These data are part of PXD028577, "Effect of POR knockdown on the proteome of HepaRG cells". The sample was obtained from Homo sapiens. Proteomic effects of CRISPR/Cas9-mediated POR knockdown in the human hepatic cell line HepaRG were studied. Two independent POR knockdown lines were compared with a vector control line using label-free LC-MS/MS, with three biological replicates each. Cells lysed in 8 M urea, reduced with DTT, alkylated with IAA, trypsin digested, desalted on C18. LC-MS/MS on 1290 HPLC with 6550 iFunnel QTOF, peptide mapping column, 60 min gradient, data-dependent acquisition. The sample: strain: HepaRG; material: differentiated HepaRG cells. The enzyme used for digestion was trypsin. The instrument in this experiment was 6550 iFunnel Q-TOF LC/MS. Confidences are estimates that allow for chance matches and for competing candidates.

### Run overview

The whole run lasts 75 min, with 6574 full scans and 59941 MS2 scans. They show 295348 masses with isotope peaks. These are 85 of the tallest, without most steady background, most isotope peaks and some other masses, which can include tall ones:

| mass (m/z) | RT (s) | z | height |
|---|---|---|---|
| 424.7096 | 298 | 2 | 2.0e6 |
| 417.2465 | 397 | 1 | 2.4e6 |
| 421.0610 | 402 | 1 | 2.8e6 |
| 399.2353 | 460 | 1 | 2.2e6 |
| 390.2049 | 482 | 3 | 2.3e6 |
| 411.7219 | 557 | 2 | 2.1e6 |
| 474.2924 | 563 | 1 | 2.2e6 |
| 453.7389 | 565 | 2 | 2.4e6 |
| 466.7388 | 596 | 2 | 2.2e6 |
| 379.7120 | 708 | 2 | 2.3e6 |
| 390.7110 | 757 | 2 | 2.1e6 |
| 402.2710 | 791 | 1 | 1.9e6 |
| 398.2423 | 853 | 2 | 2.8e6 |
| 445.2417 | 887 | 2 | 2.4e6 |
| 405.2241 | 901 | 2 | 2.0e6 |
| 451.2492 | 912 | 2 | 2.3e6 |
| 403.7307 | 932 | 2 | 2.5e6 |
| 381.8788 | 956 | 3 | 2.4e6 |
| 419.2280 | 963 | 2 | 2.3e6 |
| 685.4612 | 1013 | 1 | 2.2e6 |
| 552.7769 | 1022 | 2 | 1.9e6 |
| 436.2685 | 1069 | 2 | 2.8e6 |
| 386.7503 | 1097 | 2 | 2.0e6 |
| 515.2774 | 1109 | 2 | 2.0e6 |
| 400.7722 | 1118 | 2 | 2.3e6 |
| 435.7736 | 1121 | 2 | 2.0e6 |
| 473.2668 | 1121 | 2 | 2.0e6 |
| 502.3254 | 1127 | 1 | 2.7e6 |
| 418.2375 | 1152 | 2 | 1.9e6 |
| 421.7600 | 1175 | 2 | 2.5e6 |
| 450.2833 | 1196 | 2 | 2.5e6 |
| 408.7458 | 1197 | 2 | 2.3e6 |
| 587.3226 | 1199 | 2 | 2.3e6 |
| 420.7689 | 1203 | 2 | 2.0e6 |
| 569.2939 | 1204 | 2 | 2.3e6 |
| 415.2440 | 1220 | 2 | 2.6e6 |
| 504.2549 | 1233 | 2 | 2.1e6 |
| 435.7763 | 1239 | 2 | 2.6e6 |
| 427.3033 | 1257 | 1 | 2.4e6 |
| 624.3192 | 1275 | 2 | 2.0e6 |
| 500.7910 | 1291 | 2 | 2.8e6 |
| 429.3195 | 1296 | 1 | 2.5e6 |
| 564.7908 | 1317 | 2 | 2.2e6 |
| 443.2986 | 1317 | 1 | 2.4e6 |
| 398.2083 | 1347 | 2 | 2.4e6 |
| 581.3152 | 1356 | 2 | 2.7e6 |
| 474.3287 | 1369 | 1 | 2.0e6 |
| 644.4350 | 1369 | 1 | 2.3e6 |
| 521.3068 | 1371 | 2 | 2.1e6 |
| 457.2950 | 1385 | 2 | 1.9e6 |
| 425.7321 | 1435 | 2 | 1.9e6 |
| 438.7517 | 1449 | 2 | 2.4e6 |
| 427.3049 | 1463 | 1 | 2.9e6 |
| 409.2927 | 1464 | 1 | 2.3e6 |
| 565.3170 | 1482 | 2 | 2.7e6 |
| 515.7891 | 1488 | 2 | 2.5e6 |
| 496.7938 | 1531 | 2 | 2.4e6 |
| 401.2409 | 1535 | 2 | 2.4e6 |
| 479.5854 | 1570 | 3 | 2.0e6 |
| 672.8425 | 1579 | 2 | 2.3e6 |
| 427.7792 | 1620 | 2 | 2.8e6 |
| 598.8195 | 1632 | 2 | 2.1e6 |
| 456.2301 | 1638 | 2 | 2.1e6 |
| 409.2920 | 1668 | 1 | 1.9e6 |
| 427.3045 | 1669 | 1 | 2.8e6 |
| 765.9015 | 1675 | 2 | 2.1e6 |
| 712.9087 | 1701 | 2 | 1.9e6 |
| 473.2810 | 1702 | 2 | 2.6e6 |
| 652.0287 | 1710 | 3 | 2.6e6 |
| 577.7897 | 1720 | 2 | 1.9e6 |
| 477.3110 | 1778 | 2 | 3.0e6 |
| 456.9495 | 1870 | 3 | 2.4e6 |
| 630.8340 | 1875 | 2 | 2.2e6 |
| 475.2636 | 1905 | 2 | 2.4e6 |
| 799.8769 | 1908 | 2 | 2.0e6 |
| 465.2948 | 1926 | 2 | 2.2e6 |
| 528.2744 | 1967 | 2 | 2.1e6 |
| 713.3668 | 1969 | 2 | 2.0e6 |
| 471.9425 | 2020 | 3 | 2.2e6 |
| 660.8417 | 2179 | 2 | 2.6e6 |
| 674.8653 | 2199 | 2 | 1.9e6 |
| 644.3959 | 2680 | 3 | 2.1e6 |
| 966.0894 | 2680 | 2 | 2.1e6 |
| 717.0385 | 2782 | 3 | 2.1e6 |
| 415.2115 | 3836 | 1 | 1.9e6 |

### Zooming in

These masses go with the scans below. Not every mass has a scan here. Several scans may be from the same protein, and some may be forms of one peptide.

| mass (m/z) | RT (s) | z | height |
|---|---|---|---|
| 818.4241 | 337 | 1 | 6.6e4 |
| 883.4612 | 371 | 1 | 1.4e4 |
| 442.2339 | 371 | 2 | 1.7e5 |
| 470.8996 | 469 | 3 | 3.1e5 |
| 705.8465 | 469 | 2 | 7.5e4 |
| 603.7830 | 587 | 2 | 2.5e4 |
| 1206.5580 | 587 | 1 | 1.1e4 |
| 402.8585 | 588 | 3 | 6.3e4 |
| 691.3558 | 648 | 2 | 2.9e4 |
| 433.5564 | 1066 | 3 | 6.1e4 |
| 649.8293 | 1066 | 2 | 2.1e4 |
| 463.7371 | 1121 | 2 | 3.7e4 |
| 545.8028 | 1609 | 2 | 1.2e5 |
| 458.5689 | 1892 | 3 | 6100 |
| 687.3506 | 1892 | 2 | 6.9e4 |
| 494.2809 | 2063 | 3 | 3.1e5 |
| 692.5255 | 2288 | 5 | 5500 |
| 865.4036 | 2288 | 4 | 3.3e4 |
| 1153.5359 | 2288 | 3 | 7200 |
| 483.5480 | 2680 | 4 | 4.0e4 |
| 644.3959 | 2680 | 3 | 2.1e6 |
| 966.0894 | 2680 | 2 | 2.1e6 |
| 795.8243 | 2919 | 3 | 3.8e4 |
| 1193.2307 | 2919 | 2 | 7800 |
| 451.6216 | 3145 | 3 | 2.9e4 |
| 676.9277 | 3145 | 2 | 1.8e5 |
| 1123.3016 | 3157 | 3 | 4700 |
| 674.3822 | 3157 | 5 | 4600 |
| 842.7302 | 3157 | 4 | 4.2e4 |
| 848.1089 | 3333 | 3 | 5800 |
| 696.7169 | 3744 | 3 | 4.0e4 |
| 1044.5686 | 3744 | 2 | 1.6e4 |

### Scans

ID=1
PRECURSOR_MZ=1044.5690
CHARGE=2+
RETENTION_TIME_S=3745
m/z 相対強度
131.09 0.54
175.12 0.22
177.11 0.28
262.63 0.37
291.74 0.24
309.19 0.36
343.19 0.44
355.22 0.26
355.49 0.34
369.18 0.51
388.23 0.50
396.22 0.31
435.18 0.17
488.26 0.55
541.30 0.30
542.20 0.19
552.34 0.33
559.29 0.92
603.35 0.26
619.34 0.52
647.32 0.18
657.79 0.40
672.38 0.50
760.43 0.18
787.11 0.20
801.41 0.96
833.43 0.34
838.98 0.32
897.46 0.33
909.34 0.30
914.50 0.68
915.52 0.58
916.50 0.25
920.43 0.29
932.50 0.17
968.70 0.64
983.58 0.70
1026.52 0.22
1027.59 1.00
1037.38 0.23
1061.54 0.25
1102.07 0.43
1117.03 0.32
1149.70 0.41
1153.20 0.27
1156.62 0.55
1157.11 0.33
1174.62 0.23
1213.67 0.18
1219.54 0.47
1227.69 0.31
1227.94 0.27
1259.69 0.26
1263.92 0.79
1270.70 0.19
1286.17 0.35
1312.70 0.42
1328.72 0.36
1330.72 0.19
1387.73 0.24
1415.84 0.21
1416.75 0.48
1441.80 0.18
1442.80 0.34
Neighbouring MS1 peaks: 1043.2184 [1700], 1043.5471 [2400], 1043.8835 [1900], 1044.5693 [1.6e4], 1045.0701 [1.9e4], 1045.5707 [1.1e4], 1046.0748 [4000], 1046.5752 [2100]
Putative peptide: AAVLEYLTAEILELAGNAAR
Match confidence: 99%
Fragment ions:
175.12 → y1
488.26 → y5
559.29 → y6
672.38 → y7
760.43 → b7
801.41 → y8
897.46 → y9-NH3
914.50 → y9
932.50 → b9
1027.59 → y10
1061.54 → b10
1156.62 → y11
1174.62 → b11
1227.69 → y12
1328.72 → y13
1416.75 → b13
1441.80 → y14

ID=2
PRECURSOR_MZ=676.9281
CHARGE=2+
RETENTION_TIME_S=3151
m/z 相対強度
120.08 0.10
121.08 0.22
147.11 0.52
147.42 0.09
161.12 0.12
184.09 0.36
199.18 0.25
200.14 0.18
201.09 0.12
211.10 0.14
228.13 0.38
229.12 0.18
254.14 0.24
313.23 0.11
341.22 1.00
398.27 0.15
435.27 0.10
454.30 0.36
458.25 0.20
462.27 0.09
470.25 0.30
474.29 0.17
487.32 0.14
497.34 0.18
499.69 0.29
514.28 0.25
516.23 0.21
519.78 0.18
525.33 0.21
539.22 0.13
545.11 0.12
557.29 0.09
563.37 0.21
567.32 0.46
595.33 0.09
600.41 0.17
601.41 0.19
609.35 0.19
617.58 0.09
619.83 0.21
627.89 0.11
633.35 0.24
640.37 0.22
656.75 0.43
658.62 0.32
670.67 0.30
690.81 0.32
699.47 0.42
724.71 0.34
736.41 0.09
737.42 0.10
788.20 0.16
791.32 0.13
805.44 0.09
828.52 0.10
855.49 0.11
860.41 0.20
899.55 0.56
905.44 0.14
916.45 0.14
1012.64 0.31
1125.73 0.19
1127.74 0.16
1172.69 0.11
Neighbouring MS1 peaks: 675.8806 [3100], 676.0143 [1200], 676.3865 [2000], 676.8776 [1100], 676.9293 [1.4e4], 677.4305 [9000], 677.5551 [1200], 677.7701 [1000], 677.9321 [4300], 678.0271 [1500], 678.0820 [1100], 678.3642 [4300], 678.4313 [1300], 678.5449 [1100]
Putative peptide: NLLLAEVINIIK
Match confidence: 99%
Fragment ions:
147.11 → y1
200.14 → a2
211.10 → b2-NH3
228.13 → b2
313.23 → a3
341.22 → b3
454.30 → b4
487.32 → y4
497.34 → a5
525.33 → b5
563.37 → y10++
600.41 → y5
699.47 → y6
736.41 → b7-NH3
828.52 → y7
899.55 → y8
1012.64 → y9
1125.73 → y10

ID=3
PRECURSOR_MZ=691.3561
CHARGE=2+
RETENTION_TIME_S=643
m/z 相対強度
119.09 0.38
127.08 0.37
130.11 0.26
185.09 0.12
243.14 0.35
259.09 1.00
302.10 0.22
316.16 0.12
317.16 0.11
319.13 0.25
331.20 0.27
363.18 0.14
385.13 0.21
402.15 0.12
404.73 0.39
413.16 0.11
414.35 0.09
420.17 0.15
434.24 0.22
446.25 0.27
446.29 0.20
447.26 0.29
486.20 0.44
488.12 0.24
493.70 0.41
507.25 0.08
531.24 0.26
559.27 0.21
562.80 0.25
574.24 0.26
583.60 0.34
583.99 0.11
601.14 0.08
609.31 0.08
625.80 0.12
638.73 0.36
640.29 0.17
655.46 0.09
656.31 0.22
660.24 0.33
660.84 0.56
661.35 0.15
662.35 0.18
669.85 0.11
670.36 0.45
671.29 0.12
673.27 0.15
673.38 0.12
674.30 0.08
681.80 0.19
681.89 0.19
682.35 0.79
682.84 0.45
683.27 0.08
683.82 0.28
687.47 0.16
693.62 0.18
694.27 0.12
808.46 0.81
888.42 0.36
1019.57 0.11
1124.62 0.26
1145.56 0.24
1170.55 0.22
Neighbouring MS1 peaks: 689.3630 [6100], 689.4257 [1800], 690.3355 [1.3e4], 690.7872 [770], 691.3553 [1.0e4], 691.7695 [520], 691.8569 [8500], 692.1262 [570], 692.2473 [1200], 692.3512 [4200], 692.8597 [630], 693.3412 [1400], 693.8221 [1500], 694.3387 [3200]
Putative peptide: no peptide assigned

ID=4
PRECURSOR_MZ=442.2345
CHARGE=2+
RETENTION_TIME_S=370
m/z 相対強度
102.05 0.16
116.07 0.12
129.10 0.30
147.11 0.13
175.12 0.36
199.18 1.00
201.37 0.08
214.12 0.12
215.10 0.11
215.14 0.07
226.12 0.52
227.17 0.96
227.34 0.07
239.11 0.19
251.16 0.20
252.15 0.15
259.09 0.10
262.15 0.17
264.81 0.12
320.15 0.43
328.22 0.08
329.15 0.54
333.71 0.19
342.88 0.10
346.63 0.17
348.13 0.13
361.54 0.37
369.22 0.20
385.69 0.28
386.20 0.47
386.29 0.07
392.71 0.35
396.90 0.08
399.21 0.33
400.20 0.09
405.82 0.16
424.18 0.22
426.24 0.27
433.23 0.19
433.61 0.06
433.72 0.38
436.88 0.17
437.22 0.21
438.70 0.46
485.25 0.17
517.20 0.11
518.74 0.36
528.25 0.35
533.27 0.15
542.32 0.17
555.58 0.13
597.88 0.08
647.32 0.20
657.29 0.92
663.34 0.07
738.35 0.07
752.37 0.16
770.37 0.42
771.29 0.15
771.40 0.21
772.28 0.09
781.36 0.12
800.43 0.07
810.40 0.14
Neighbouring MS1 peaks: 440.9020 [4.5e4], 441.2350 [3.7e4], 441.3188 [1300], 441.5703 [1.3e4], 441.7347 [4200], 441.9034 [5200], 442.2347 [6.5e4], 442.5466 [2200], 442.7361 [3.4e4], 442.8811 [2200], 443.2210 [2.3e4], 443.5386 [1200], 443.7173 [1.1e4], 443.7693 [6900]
Putative peptide: LLEEHSR
Match confidence: 99%
Fragment ions:
102.05 → imm(E)
175.12 → y1
199.18 → a2
227.17 → b2
259.09 → internal-EE
262.15 → y2
320.15 → y5-H2O++
328.22 → a3
329.15 → y5++
385.69 → y6++
399.21 → y3
433.23 → prec-H2O++
433.72 → prec-NH3++
485.25 → b4
528.25 → y4
657.29 → y5
752.37 → y6-H2O
770.37 → y6

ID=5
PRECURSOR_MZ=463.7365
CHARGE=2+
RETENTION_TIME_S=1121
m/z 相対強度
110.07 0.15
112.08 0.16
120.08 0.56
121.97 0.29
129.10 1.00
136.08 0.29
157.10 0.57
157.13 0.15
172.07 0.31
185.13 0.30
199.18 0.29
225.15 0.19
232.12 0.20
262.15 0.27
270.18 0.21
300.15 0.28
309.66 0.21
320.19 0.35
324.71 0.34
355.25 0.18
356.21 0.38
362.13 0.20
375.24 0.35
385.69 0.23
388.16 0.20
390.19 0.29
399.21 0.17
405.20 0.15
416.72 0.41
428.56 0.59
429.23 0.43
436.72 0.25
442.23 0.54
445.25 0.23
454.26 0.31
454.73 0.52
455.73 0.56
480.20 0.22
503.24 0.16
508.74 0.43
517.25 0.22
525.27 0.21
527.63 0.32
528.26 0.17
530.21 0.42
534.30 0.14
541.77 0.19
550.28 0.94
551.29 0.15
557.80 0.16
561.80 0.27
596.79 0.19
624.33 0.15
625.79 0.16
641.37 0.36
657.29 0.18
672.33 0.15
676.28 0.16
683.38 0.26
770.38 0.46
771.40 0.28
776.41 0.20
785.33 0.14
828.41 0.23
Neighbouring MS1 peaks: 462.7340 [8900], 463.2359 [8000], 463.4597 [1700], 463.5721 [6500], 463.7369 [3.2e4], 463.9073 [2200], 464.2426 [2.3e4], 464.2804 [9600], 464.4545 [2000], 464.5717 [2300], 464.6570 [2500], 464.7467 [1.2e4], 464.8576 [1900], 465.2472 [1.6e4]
Putative peptide: no reliable match

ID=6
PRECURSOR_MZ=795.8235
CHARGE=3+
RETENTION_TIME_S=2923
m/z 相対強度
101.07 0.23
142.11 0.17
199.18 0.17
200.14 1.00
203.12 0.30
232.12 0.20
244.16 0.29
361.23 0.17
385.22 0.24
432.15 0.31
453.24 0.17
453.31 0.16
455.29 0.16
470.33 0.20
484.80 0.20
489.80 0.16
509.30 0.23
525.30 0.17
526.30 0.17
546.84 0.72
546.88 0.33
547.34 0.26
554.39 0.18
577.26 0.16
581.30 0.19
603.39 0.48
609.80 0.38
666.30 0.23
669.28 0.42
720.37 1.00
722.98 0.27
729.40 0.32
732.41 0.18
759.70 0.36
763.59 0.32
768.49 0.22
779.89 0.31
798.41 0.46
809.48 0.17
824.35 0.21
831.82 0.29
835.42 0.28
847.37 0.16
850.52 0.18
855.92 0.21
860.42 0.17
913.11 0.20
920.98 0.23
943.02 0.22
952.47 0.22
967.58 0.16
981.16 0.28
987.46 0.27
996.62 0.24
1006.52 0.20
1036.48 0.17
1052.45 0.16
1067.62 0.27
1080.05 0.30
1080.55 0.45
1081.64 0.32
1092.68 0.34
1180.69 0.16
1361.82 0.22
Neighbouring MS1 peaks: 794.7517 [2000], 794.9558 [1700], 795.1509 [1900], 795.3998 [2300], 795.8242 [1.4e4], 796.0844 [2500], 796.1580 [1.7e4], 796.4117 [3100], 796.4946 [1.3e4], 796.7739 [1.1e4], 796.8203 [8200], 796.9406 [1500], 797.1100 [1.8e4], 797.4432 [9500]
Putative peptide: LLGK[Carbamyl]VTIAQGGVLPNIQAVLLPK
Match confidence: 35%
Fragment ions:
101.07 → imm(Q)
199.18 → a2
244.16 → y2
453.24 → internal-PNIQ
453.31 → y4-NH3
455.29 → b4
470.33 → y4
489.80 → y9-NH3++
546.84 → y10++
603.39 → y11++
768.49 → b7
809.48 → b16++
967.58 → b9
1081.64 → b11
1092.68 → y10
1180.69 → b12
1361.82 → y13

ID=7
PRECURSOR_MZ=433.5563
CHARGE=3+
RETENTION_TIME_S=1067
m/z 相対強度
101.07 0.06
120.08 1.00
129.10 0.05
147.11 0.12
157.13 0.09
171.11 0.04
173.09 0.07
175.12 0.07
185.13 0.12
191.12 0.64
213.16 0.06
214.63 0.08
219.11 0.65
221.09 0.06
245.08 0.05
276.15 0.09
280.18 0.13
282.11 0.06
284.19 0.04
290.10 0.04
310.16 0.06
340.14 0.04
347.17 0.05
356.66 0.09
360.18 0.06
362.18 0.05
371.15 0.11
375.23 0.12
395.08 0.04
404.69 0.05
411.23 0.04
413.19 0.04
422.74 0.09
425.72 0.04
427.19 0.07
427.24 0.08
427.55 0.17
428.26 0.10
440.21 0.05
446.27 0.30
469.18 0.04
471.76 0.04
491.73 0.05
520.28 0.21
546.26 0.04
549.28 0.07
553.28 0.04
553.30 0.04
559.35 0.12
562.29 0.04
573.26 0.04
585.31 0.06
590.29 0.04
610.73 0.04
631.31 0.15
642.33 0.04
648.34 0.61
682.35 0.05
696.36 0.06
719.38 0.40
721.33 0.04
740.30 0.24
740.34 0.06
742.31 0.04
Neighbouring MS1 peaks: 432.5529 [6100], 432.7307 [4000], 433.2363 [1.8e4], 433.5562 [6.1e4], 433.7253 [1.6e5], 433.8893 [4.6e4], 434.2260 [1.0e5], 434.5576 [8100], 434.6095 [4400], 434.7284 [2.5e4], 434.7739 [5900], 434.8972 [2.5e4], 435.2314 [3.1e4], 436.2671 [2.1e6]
Putative peptide: MAHVDGELATVR
Match confidence: 90%
Fragment ions:
175.12 → y1
214.63 → y4-H2O++
280.18 → y5++
340.14 → b3
375.23 → y3
427.19 → b8++
427.55 → prec-H2O+++
428.26 → y4-H2O
446.27 → y4
559.35 → y5
740.30 → b7

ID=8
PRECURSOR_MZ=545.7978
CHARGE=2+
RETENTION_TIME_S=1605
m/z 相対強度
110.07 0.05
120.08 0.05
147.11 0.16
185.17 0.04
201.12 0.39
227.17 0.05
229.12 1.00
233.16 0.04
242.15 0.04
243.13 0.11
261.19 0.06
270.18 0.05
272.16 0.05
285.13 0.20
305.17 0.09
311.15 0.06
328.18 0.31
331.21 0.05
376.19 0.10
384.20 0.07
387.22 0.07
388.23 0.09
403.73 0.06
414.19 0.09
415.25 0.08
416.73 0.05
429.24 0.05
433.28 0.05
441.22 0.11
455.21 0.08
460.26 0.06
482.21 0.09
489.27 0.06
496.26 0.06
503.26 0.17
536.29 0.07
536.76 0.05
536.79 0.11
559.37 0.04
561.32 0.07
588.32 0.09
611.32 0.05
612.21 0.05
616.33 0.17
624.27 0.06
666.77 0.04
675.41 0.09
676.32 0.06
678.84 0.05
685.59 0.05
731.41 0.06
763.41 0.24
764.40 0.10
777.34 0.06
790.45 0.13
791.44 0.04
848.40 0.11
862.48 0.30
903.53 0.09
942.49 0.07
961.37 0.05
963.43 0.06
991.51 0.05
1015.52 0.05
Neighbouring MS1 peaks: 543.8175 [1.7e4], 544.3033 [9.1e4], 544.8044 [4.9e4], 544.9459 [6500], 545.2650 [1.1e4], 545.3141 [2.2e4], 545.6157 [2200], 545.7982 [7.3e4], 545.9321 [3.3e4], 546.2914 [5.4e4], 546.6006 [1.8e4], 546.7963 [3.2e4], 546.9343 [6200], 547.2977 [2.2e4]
Putative peptide: VEVFLDGGVR
Match confidence: 99%
Fragment ions:
120.08 → imm(F)
201.12 → a2
229.12 → b2
328.18 → b3
331.21 → y3
376.19 → internal-EVF
388.23 → y4
489.27 → internal-EVFL
496.26 → y9++
503.26 → y5
536.79 → prec-H2O++
588.32 → b5
616.33 → y6
763.41 → y7
862.48 → y8
991.51 → y9

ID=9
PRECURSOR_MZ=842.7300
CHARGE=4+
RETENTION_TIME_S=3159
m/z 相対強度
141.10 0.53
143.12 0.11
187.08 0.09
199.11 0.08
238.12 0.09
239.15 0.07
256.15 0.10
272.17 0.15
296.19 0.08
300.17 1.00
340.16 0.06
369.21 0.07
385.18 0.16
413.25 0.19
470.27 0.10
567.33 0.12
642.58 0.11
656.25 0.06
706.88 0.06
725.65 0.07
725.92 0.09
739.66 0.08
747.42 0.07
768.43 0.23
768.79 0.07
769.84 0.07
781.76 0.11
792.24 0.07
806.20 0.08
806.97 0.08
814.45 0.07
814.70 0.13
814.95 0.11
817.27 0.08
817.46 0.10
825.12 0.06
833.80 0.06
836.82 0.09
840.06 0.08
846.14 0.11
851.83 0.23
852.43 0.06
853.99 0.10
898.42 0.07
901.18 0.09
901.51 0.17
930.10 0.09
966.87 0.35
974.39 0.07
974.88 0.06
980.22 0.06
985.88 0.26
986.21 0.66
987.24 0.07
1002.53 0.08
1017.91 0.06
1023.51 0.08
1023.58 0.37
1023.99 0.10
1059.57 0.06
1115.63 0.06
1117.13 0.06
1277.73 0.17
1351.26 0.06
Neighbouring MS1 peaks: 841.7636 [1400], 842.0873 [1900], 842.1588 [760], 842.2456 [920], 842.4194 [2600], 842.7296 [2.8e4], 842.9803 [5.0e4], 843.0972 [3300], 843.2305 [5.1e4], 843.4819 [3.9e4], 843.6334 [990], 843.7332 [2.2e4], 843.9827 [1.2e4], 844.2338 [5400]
Putative peptide: LWLGPTFPLLILC[Carbamidomethyl]HPDIIRPITSASAAVAPK
Match confidence: 90%
Fragment ions:
272.17 → a2
300.17 → b2
369.21 → internal-LGPT
413.25 → b3
567.33 → b5
814.45 → y30++++
814.70 → y30++++ isotope
814.95 → y30++++ 2nd isotope
851.83 → y24+++
853.99 → y17++
966.87 → y27+++
985.88 → y28+++
986.21 → y28+++ isotope
1002.53 → y19++
1023.58 → y29+++
1115.63 → y21++

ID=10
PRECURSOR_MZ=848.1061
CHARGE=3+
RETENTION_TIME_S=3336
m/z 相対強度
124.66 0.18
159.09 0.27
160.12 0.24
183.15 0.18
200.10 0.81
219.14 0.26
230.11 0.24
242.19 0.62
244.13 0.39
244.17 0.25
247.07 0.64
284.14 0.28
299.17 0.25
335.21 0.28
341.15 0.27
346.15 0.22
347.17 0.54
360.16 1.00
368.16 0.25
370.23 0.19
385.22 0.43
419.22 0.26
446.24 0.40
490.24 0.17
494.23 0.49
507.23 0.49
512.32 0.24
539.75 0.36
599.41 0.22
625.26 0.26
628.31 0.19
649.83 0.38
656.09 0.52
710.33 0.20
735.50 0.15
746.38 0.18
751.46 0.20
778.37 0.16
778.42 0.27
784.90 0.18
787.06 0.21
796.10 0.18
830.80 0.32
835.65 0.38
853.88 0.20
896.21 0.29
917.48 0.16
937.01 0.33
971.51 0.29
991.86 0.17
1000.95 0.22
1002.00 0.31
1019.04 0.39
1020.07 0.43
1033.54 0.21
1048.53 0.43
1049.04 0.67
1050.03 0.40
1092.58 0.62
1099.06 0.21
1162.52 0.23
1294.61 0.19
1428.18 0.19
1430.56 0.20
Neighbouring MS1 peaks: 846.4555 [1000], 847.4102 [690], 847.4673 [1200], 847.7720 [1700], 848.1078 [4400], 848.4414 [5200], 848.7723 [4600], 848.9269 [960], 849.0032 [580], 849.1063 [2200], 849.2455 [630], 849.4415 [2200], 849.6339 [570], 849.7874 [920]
Putative peptide: DMIFYGFLKPWLGDGLLLSGGDK
Match confidence: 90%
Fragment ions:
159.09 → imm(W)
244.13 → y2-H2O
247.07 → b2
360.16 → b3
507.23 → b4
778.42 → y15++
784.90 → b13++
937.01 → y18++

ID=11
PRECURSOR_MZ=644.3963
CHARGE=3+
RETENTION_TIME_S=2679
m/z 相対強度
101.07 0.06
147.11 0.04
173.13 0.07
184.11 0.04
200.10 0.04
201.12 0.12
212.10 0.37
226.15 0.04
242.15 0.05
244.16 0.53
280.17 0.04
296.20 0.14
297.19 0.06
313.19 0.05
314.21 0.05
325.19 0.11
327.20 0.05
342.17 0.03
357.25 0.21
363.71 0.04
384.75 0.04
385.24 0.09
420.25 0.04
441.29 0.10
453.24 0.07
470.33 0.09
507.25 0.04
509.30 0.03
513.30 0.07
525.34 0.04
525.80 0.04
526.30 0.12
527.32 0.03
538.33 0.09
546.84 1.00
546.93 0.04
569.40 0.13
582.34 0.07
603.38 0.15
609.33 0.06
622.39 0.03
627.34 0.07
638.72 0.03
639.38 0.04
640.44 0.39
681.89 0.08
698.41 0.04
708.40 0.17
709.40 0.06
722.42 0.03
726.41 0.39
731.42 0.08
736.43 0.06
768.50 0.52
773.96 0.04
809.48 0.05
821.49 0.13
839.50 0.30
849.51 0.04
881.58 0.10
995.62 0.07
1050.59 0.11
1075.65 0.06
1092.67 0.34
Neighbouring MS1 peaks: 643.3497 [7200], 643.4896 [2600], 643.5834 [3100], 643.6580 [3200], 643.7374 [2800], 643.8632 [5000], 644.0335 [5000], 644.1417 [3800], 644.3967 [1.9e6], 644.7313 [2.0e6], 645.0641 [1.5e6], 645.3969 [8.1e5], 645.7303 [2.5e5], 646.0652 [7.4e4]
Putative peptide: VTIAQGGVLPNIQAVLLPK
Match confidence: 99%
Fragment ions:
101.07 → imm(Q)
147.11 → y1
173.13 → a2
184.11 → internal-PN-CO
200.10 → internal-AQ
201.12 → b2
212.10 → internal-PN
226.15 → y2-H2O
242.15 → internal-IQ
244.16 → y2
296.20 → b3-H2O
313.19 → internal-IAQ
314.21 → b3
325.19 → internal-LPN
327.20 → internal-GGVL
342.17 → internal-QGGV
357.25 → y3
384.75 → y7++
385.24 → b4
441.29 → y8++
453.24 → internal-PNIQ
470.33 → y4
513.30 → b5
538.33 → y10-NH3++
546.84 → y10++
569.40 → y5
603.38 → y11++
609.33 → b7-H2O
627.34 → b7
638.72 → prec-NH3+++
640.44 → y6
698.41 → a8
708.40 → b8-H2O
726.41 → b8
768.50 → y7
773.96 → y15++
809.48 → y16++
821.49 → b9-H2O
839.50 → b9
881.58 → y8
995.62 → y9
1050.59 → b11
1075.65 → y10-NH3
1092.67 → y10

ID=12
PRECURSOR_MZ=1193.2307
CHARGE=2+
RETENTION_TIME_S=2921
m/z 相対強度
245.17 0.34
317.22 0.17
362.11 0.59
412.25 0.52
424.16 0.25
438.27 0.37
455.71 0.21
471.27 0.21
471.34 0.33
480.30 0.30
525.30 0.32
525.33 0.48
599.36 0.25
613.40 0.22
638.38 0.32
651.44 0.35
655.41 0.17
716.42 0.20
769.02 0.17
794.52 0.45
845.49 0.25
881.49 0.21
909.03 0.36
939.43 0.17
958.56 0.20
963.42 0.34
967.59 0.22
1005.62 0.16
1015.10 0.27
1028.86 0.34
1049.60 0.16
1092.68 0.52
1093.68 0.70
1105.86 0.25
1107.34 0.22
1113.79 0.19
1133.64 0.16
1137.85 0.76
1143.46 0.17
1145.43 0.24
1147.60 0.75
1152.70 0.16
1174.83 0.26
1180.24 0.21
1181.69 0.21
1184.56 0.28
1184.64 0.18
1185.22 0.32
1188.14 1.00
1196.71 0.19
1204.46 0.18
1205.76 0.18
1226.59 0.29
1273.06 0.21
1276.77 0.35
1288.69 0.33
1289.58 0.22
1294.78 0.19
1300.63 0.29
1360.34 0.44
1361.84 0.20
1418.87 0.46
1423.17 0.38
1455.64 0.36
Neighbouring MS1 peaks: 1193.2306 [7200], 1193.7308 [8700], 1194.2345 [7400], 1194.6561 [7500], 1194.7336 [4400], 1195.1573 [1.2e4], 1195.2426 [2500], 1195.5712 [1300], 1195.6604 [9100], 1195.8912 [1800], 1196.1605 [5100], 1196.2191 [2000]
Putative peptide: LLGK[Carbamyl]VTIAQGGVLPNIQAVLLPK
Match confidence: 40%
Fragment ions:
438.27 → b4-NH3
638.38 → b6-NH3
655.41 → b6
909.03 → b18++
958.56 → b19++
967.59 → b9
1015.10 → b20++
1092.68 → y10
1093.68 → y10 isotope
1205.76 → y11
1276.77 → b13-NH3
1361.84 → y13
1418.87 → y14

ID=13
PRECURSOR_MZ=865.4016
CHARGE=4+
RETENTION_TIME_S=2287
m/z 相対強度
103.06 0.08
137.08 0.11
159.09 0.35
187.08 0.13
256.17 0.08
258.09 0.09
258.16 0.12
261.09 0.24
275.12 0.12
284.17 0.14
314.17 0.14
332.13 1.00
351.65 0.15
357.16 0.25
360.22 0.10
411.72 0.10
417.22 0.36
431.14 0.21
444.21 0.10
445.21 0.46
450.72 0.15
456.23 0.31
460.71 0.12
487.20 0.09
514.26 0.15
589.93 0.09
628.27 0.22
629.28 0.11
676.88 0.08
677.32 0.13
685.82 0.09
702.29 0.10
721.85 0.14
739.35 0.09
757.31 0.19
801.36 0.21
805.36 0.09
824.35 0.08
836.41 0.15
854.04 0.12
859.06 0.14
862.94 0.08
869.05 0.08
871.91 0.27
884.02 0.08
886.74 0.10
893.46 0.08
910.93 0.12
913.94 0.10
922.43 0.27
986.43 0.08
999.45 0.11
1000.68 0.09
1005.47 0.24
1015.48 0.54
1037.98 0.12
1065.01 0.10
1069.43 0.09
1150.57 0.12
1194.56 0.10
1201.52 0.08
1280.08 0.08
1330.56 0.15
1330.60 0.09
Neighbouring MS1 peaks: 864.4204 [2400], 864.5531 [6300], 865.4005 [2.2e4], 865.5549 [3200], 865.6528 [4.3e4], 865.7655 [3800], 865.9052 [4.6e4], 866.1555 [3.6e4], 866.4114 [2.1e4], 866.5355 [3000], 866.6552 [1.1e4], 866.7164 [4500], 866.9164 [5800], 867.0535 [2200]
Putative peptide: MEAIPC[Carbamidomethyl]VVGDEEVWTSDVQYQVSPFNHGHK
Match confidence: 99%
Fragment ions:
159.09 → imm(W)
261.09 → b2
284.17 → y2
314.17 → internal-EAI
332.13 → b3
357.16 → internal-PC[Carbamidomethyl]V
417.22 → a4
431.14 → internal-GDEE
445.21 → b4
456.23 → internal-PC[Carbamidomethyl]VV
514.26 → y13+++
628.27 → internal-PC[Carbamidomethyl]VVGD
677.32 → y17+++
702.29 → b6
801.36 → b7
836.41 → y7
871.91 → y15++
886.74 → y23+++
913.94 → y16-NH3++
922.43 → y16++
1005.47 → y26+++
1015.48 → y17++
1065.01 → y18++
1150.57 → y10
1201.52 → b11
1280.08 → y22++
1330.56 → b12

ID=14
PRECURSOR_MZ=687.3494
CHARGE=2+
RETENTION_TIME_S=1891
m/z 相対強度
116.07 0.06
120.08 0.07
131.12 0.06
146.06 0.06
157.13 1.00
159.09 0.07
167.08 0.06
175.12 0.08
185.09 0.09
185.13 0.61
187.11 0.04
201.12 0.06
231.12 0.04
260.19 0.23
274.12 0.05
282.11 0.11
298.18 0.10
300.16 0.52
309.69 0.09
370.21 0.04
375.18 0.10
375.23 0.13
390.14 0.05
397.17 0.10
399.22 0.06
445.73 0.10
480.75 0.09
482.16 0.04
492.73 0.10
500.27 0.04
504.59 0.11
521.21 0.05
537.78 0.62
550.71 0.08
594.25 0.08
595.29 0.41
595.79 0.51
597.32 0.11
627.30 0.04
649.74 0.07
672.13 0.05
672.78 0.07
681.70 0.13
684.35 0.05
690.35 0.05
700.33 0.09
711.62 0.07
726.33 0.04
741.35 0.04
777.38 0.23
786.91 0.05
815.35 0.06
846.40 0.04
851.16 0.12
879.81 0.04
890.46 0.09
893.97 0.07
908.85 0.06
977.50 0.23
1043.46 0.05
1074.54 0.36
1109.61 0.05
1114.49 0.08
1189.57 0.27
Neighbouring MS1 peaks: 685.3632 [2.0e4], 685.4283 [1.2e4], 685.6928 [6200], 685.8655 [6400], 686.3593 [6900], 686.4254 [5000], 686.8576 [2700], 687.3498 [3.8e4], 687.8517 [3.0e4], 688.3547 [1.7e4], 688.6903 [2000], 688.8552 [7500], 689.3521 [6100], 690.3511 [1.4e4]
Putative peptide: AIDPSISWEDIK
Match confidence: 99%
Fragment ions:
157.13 → a2
159.09 → imm(W)
167.08 → internal-PS-H2O
185.09 → internal-PS
185.13 → b2
201.12 → internal-SI
260.19 → y2
274.12 → internal-SW
298.18 → internal-PSI
300.16 → b3
375.23 → y3
445.73 → y7++
537.78 → y9++
595.29 → y10++
595.79 → y10++ isotope
597.32 → b6
684.35 → b7
690.35 → y5
700.33 → internal-PSISWE
777.38 → y6
890.46 → y7
977.50 → y8
1074.54 → y9
1114.49 → b10
1189.57 → y10

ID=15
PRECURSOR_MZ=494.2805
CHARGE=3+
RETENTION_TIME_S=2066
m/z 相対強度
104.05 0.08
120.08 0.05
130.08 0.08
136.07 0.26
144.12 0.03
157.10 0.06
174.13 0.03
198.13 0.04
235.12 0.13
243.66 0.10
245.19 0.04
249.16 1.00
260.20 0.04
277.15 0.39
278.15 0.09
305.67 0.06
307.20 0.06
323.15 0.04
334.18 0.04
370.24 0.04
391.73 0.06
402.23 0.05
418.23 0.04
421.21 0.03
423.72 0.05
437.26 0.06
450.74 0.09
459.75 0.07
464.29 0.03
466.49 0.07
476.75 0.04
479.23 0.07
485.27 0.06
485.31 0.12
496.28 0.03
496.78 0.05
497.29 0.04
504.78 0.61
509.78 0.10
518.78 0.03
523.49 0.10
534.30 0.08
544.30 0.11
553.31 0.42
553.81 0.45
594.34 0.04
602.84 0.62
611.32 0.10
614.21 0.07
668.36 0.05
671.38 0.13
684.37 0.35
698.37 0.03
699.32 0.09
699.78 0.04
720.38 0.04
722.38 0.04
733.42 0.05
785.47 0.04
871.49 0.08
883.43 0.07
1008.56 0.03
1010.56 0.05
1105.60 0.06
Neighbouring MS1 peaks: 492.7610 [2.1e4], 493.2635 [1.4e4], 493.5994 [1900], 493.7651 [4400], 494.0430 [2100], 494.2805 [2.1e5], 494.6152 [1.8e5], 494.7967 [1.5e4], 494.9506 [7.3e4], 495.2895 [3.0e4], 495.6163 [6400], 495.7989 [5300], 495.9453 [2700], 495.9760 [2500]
Putative peptide: LYVPHSLWPQIK
Match confidence: 99%
Fragment ions:
130.08 → y1-NH3
136.07 → imm(Y)
235.12 → internal-PH
249.16 → a2
260.20 → y2
277.15 → b2
305.67 → b5++
334.18 → internal-VPH
370.24 → y3-H2O
402.23 → y10+++
421.21 → internal-VPHS
485.31 → y4
496.28 → y8-NH3++
504.78 → y8++
544.30 → y9-H2O++
553.31 → y9++
553.81 → y9++ isotope
594.34 → y10-NH3++
602.84 → y10++
611.32 → b10++
671.38 → y5
684.37 → y11++
871.49 → y7
1008.56 → y8
1105.60 → y9

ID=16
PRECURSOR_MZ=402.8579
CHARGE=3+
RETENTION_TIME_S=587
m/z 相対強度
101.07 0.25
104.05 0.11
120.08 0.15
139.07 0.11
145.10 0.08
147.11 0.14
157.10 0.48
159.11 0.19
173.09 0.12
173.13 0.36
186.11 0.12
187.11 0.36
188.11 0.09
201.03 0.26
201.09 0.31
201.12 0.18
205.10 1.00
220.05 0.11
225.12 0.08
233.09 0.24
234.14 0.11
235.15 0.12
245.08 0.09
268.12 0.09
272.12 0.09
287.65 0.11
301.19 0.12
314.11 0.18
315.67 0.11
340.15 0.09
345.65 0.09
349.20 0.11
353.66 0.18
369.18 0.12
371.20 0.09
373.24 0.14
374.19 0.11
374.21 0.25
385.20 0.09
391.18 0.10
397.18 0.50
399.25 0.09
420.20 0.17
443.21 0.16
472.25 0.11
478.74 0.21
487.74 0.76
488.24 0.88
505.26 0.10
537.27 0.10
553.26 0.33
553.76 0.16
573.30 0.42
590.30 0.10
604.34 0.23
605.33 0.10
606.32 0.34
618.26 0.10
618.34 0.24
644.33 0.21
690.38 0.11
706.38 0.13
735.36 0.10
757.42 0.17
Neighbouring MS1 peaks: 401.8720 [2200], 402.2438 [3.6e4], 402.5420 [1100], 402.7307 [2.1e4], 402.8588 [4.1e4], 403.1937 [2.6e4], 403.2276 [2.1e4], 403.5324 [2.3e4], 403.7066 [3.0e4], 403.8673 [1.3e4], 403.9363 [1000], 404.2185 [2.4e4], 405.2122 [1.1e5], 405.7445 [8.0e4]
Putative peptide: TMGC[Carbamidomethyl]LATTHSK
Match confidence: 99%
Fragment ions:
104.05 → imm(M)
147.11 → y1
186.11 → y3++
205.10 → a2
233.09 → b2
234.14 → y2
369.18 → y10+++
397.18 → prec-NH3+++
472.25 → y4
478.74 → y9-H2O++
487.74 → y9++
488.24 → y9++ isotope
553.26 → y10++
573.30 → y5
644.33 → y6
757.42 → y7

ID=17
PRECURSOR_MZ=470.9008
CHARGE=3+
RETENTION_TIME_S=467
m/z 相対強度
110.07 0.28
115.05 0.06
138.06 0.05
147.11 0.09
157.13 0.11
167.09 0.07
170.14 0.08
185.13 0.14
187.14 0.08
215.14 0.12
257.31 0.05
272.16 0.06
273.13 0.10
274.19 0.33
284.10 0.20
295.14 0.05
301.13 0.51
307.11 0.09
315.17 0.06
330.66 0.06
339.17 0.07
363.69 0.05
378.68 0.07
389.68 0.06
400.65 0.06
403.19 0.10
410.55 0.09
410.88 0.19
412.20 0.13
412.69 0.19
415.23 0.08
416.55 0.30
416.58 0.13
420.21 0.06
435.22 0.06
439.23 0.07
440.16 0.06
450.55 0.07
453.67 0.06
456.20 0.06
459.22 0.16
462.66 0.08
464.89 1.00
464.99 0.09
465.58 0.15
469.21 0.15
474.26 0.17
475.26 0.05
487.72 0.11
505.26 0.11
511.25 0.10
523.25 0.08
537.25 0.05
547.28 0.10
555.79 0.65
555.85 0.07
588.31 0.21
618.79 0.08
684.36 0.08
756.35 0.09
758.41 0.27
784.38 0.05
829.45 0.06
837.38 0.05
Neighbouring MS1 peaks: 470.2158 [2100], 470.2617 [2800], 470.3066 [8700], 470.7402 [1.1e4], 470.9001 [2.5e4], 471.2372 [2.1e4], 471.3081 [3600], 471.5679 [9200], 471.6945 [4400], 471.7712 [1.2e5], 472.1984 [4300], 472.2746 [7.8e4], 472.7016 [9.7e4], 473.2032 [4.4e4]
Putative peptide: YHTINGHNAEVR
Match confidence: 99%
Fragment ions:
110.07 → imm(H)
187.14 → internal-TI-CO
215.14 → internal-TI
273.13 → a2
274.19 → y2
301.13 → b2
403.19 → b7-H2O++
412.20 → b7++
416.55 → y11+++
464.89 → prec-H2O+++
469.21 → b8++
474.26 → y4
505.26 → y9++
547.28 → y10-NH3++
555.79 → y10++
588.31 → y5
618.79 → b11++

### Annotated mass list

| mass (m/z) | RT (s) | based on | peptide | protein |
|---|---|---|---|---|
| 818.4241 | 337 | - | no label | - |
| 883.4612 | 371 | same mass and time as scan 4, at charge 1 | LLEEHSR | ALDH4A1 |
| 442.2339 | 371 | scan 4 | LLEEHSR | ALDH4A1 |
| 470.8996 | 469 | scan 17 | YHTINGHNAEVR | HNRNPA2B1 |
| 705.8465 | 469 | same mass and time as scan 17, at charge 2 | YHTINGHNAEVR | HNRNPA2B1 |
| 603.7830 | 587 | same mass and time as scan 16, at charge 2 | TMGC[Carbamidomethyl]LATTHSK | ABAT |
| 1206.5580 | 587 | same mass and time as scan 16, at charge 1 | TMGC[Carbamidomethyl]LATTHSK | ABAT |
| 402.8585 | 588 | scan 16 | TMGC[Carbamidomethyl]LATTHSK | ABAT |
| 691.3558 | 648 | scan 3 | no label | - |
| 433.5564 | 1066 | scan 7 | MAHVDGELATVR | HAO1 |
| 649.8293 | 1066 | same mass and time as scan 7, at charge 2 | MAHVDGELATVR | HAO1 |
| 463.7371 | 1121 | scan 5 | no label | - |
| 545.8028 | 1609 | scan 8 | VEVFLDGGVR | HAO1 |
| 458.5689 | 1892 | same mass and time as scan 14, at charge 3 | AIDPSISWEDIK | HAO1 |
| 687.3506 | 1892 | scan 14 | AIDPSISWEDIK | HAO1 |
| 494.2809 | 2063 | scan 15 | LYVPHSLWPQIK | ALDH4A1 |
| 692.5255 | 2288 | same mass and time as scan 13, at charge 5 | MEAIPC[Carbamidomethyl]VVGDEEVWTSDVQYQVSPFNHGHK | ALDH4A1 |
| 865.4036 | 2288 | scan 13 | MEAIPC[Carbamidomethyl]VVGDEEVWTSDVQYQVSPFNHGHK | ALDH4A1 |
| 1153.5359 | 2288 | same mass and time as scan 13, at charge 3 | MEAIPC[Carbamidomethyl]VVGDEEVWTSDVQYQVSPFNHGHK | ALDH4A1 |
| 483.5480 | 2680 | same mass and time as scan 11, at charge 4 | VTIAQGGVLPNIQAVLLPK | H2AC7 (or a close relative) |
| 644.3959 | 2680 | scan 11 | VTIAQGGVLPNIQAVLLPK | H2AC7 (or a close relative) |
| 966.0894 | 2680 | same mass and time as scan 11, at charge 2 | VTIAQGGVLPNIQAVLLPK | H2AC7 (or a close relative) |
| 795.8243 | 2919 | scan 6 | LLGK[Carbamyl]VTIAQGGVLPNIQAVLLPK (only a guess) | H2AC7 (or a close relative), if the peptide is right |
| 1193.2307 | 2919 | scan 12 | LLGK[Carbamyl]VTIAQGGVLPNIQAVLLPK (only a guess) | H2AC7 (or a close relative), if the peptide is right |
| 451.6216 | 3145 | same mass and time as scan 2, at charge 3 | NLLLAEVINIIK | ABAT |
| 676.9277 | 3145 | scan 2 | NLLLAEVINIIK | ABAT |
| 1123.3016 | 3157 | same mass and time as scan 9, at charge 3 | LWLGPTFPLLILC[Carbamidomethyl]HPDIIRPITSASAAVAPK | CYP4F11 |
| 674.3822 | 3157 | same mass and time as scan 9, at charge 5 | LWLGPTFPLLILC[Carbamidomethyl]HPDIIRPITSASAAVAPK | CYP4F11 |
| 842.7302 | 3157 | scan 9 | LWLGPTFPLLILC[Carbamidomethyl]HPDIIRPITSASAAVAPK | CYP4F11 |
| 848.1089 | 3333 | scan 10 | DMIFYGFLKPWLGDGLLLSGGDK | CYP4F11 |
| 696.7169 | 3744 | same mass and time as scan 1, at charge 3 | AAVLEYLTAEILELAGNAAR | H2AC7 (or a close relative) |
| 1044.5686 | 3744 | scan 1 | AAVLEYLTAEILELAGNAAR | H2AC7 (or a close relative) |

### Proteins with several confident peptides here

- Scans 1 and 11: 2 peptides of Histone H2A type 1-D (H2AC7, P20671). These scans cover residues 53-72 and 101-119 of its 130 residues. Each could also come from a close relative. Scans 6 and 12 may belong here too.
- Scans 2 and 16: 2 peptides of 4-aminobutyrate aminotransferase, mitochondrial (ABAT, P80404). These scans cover residues 221-231 and 389-400 of its 500 residues.
- Scans 4, 13 and 15: 3 peptides of Delta-1-pyrroline-5-carboxylate dehydrogenase, mitochondrial (ALDH4A1, P30038). These scans cover residues 61-90, 354-365 and 368-374 of its 563 residues.
- Scans 7, 8 and 14: 3 peptides of 2-Hydroxyacid oxidase 1 (HAO1, Q9UJM8). These scans cover residues 85-96, 212-223 and 286-295 of its 370 residues.
- Scans 9 and 10: 2 peptides of Cytochrome P450 4F11 (CYP4F11, Q9HBI6). These scans cover residues 90-143 of its 524 residues.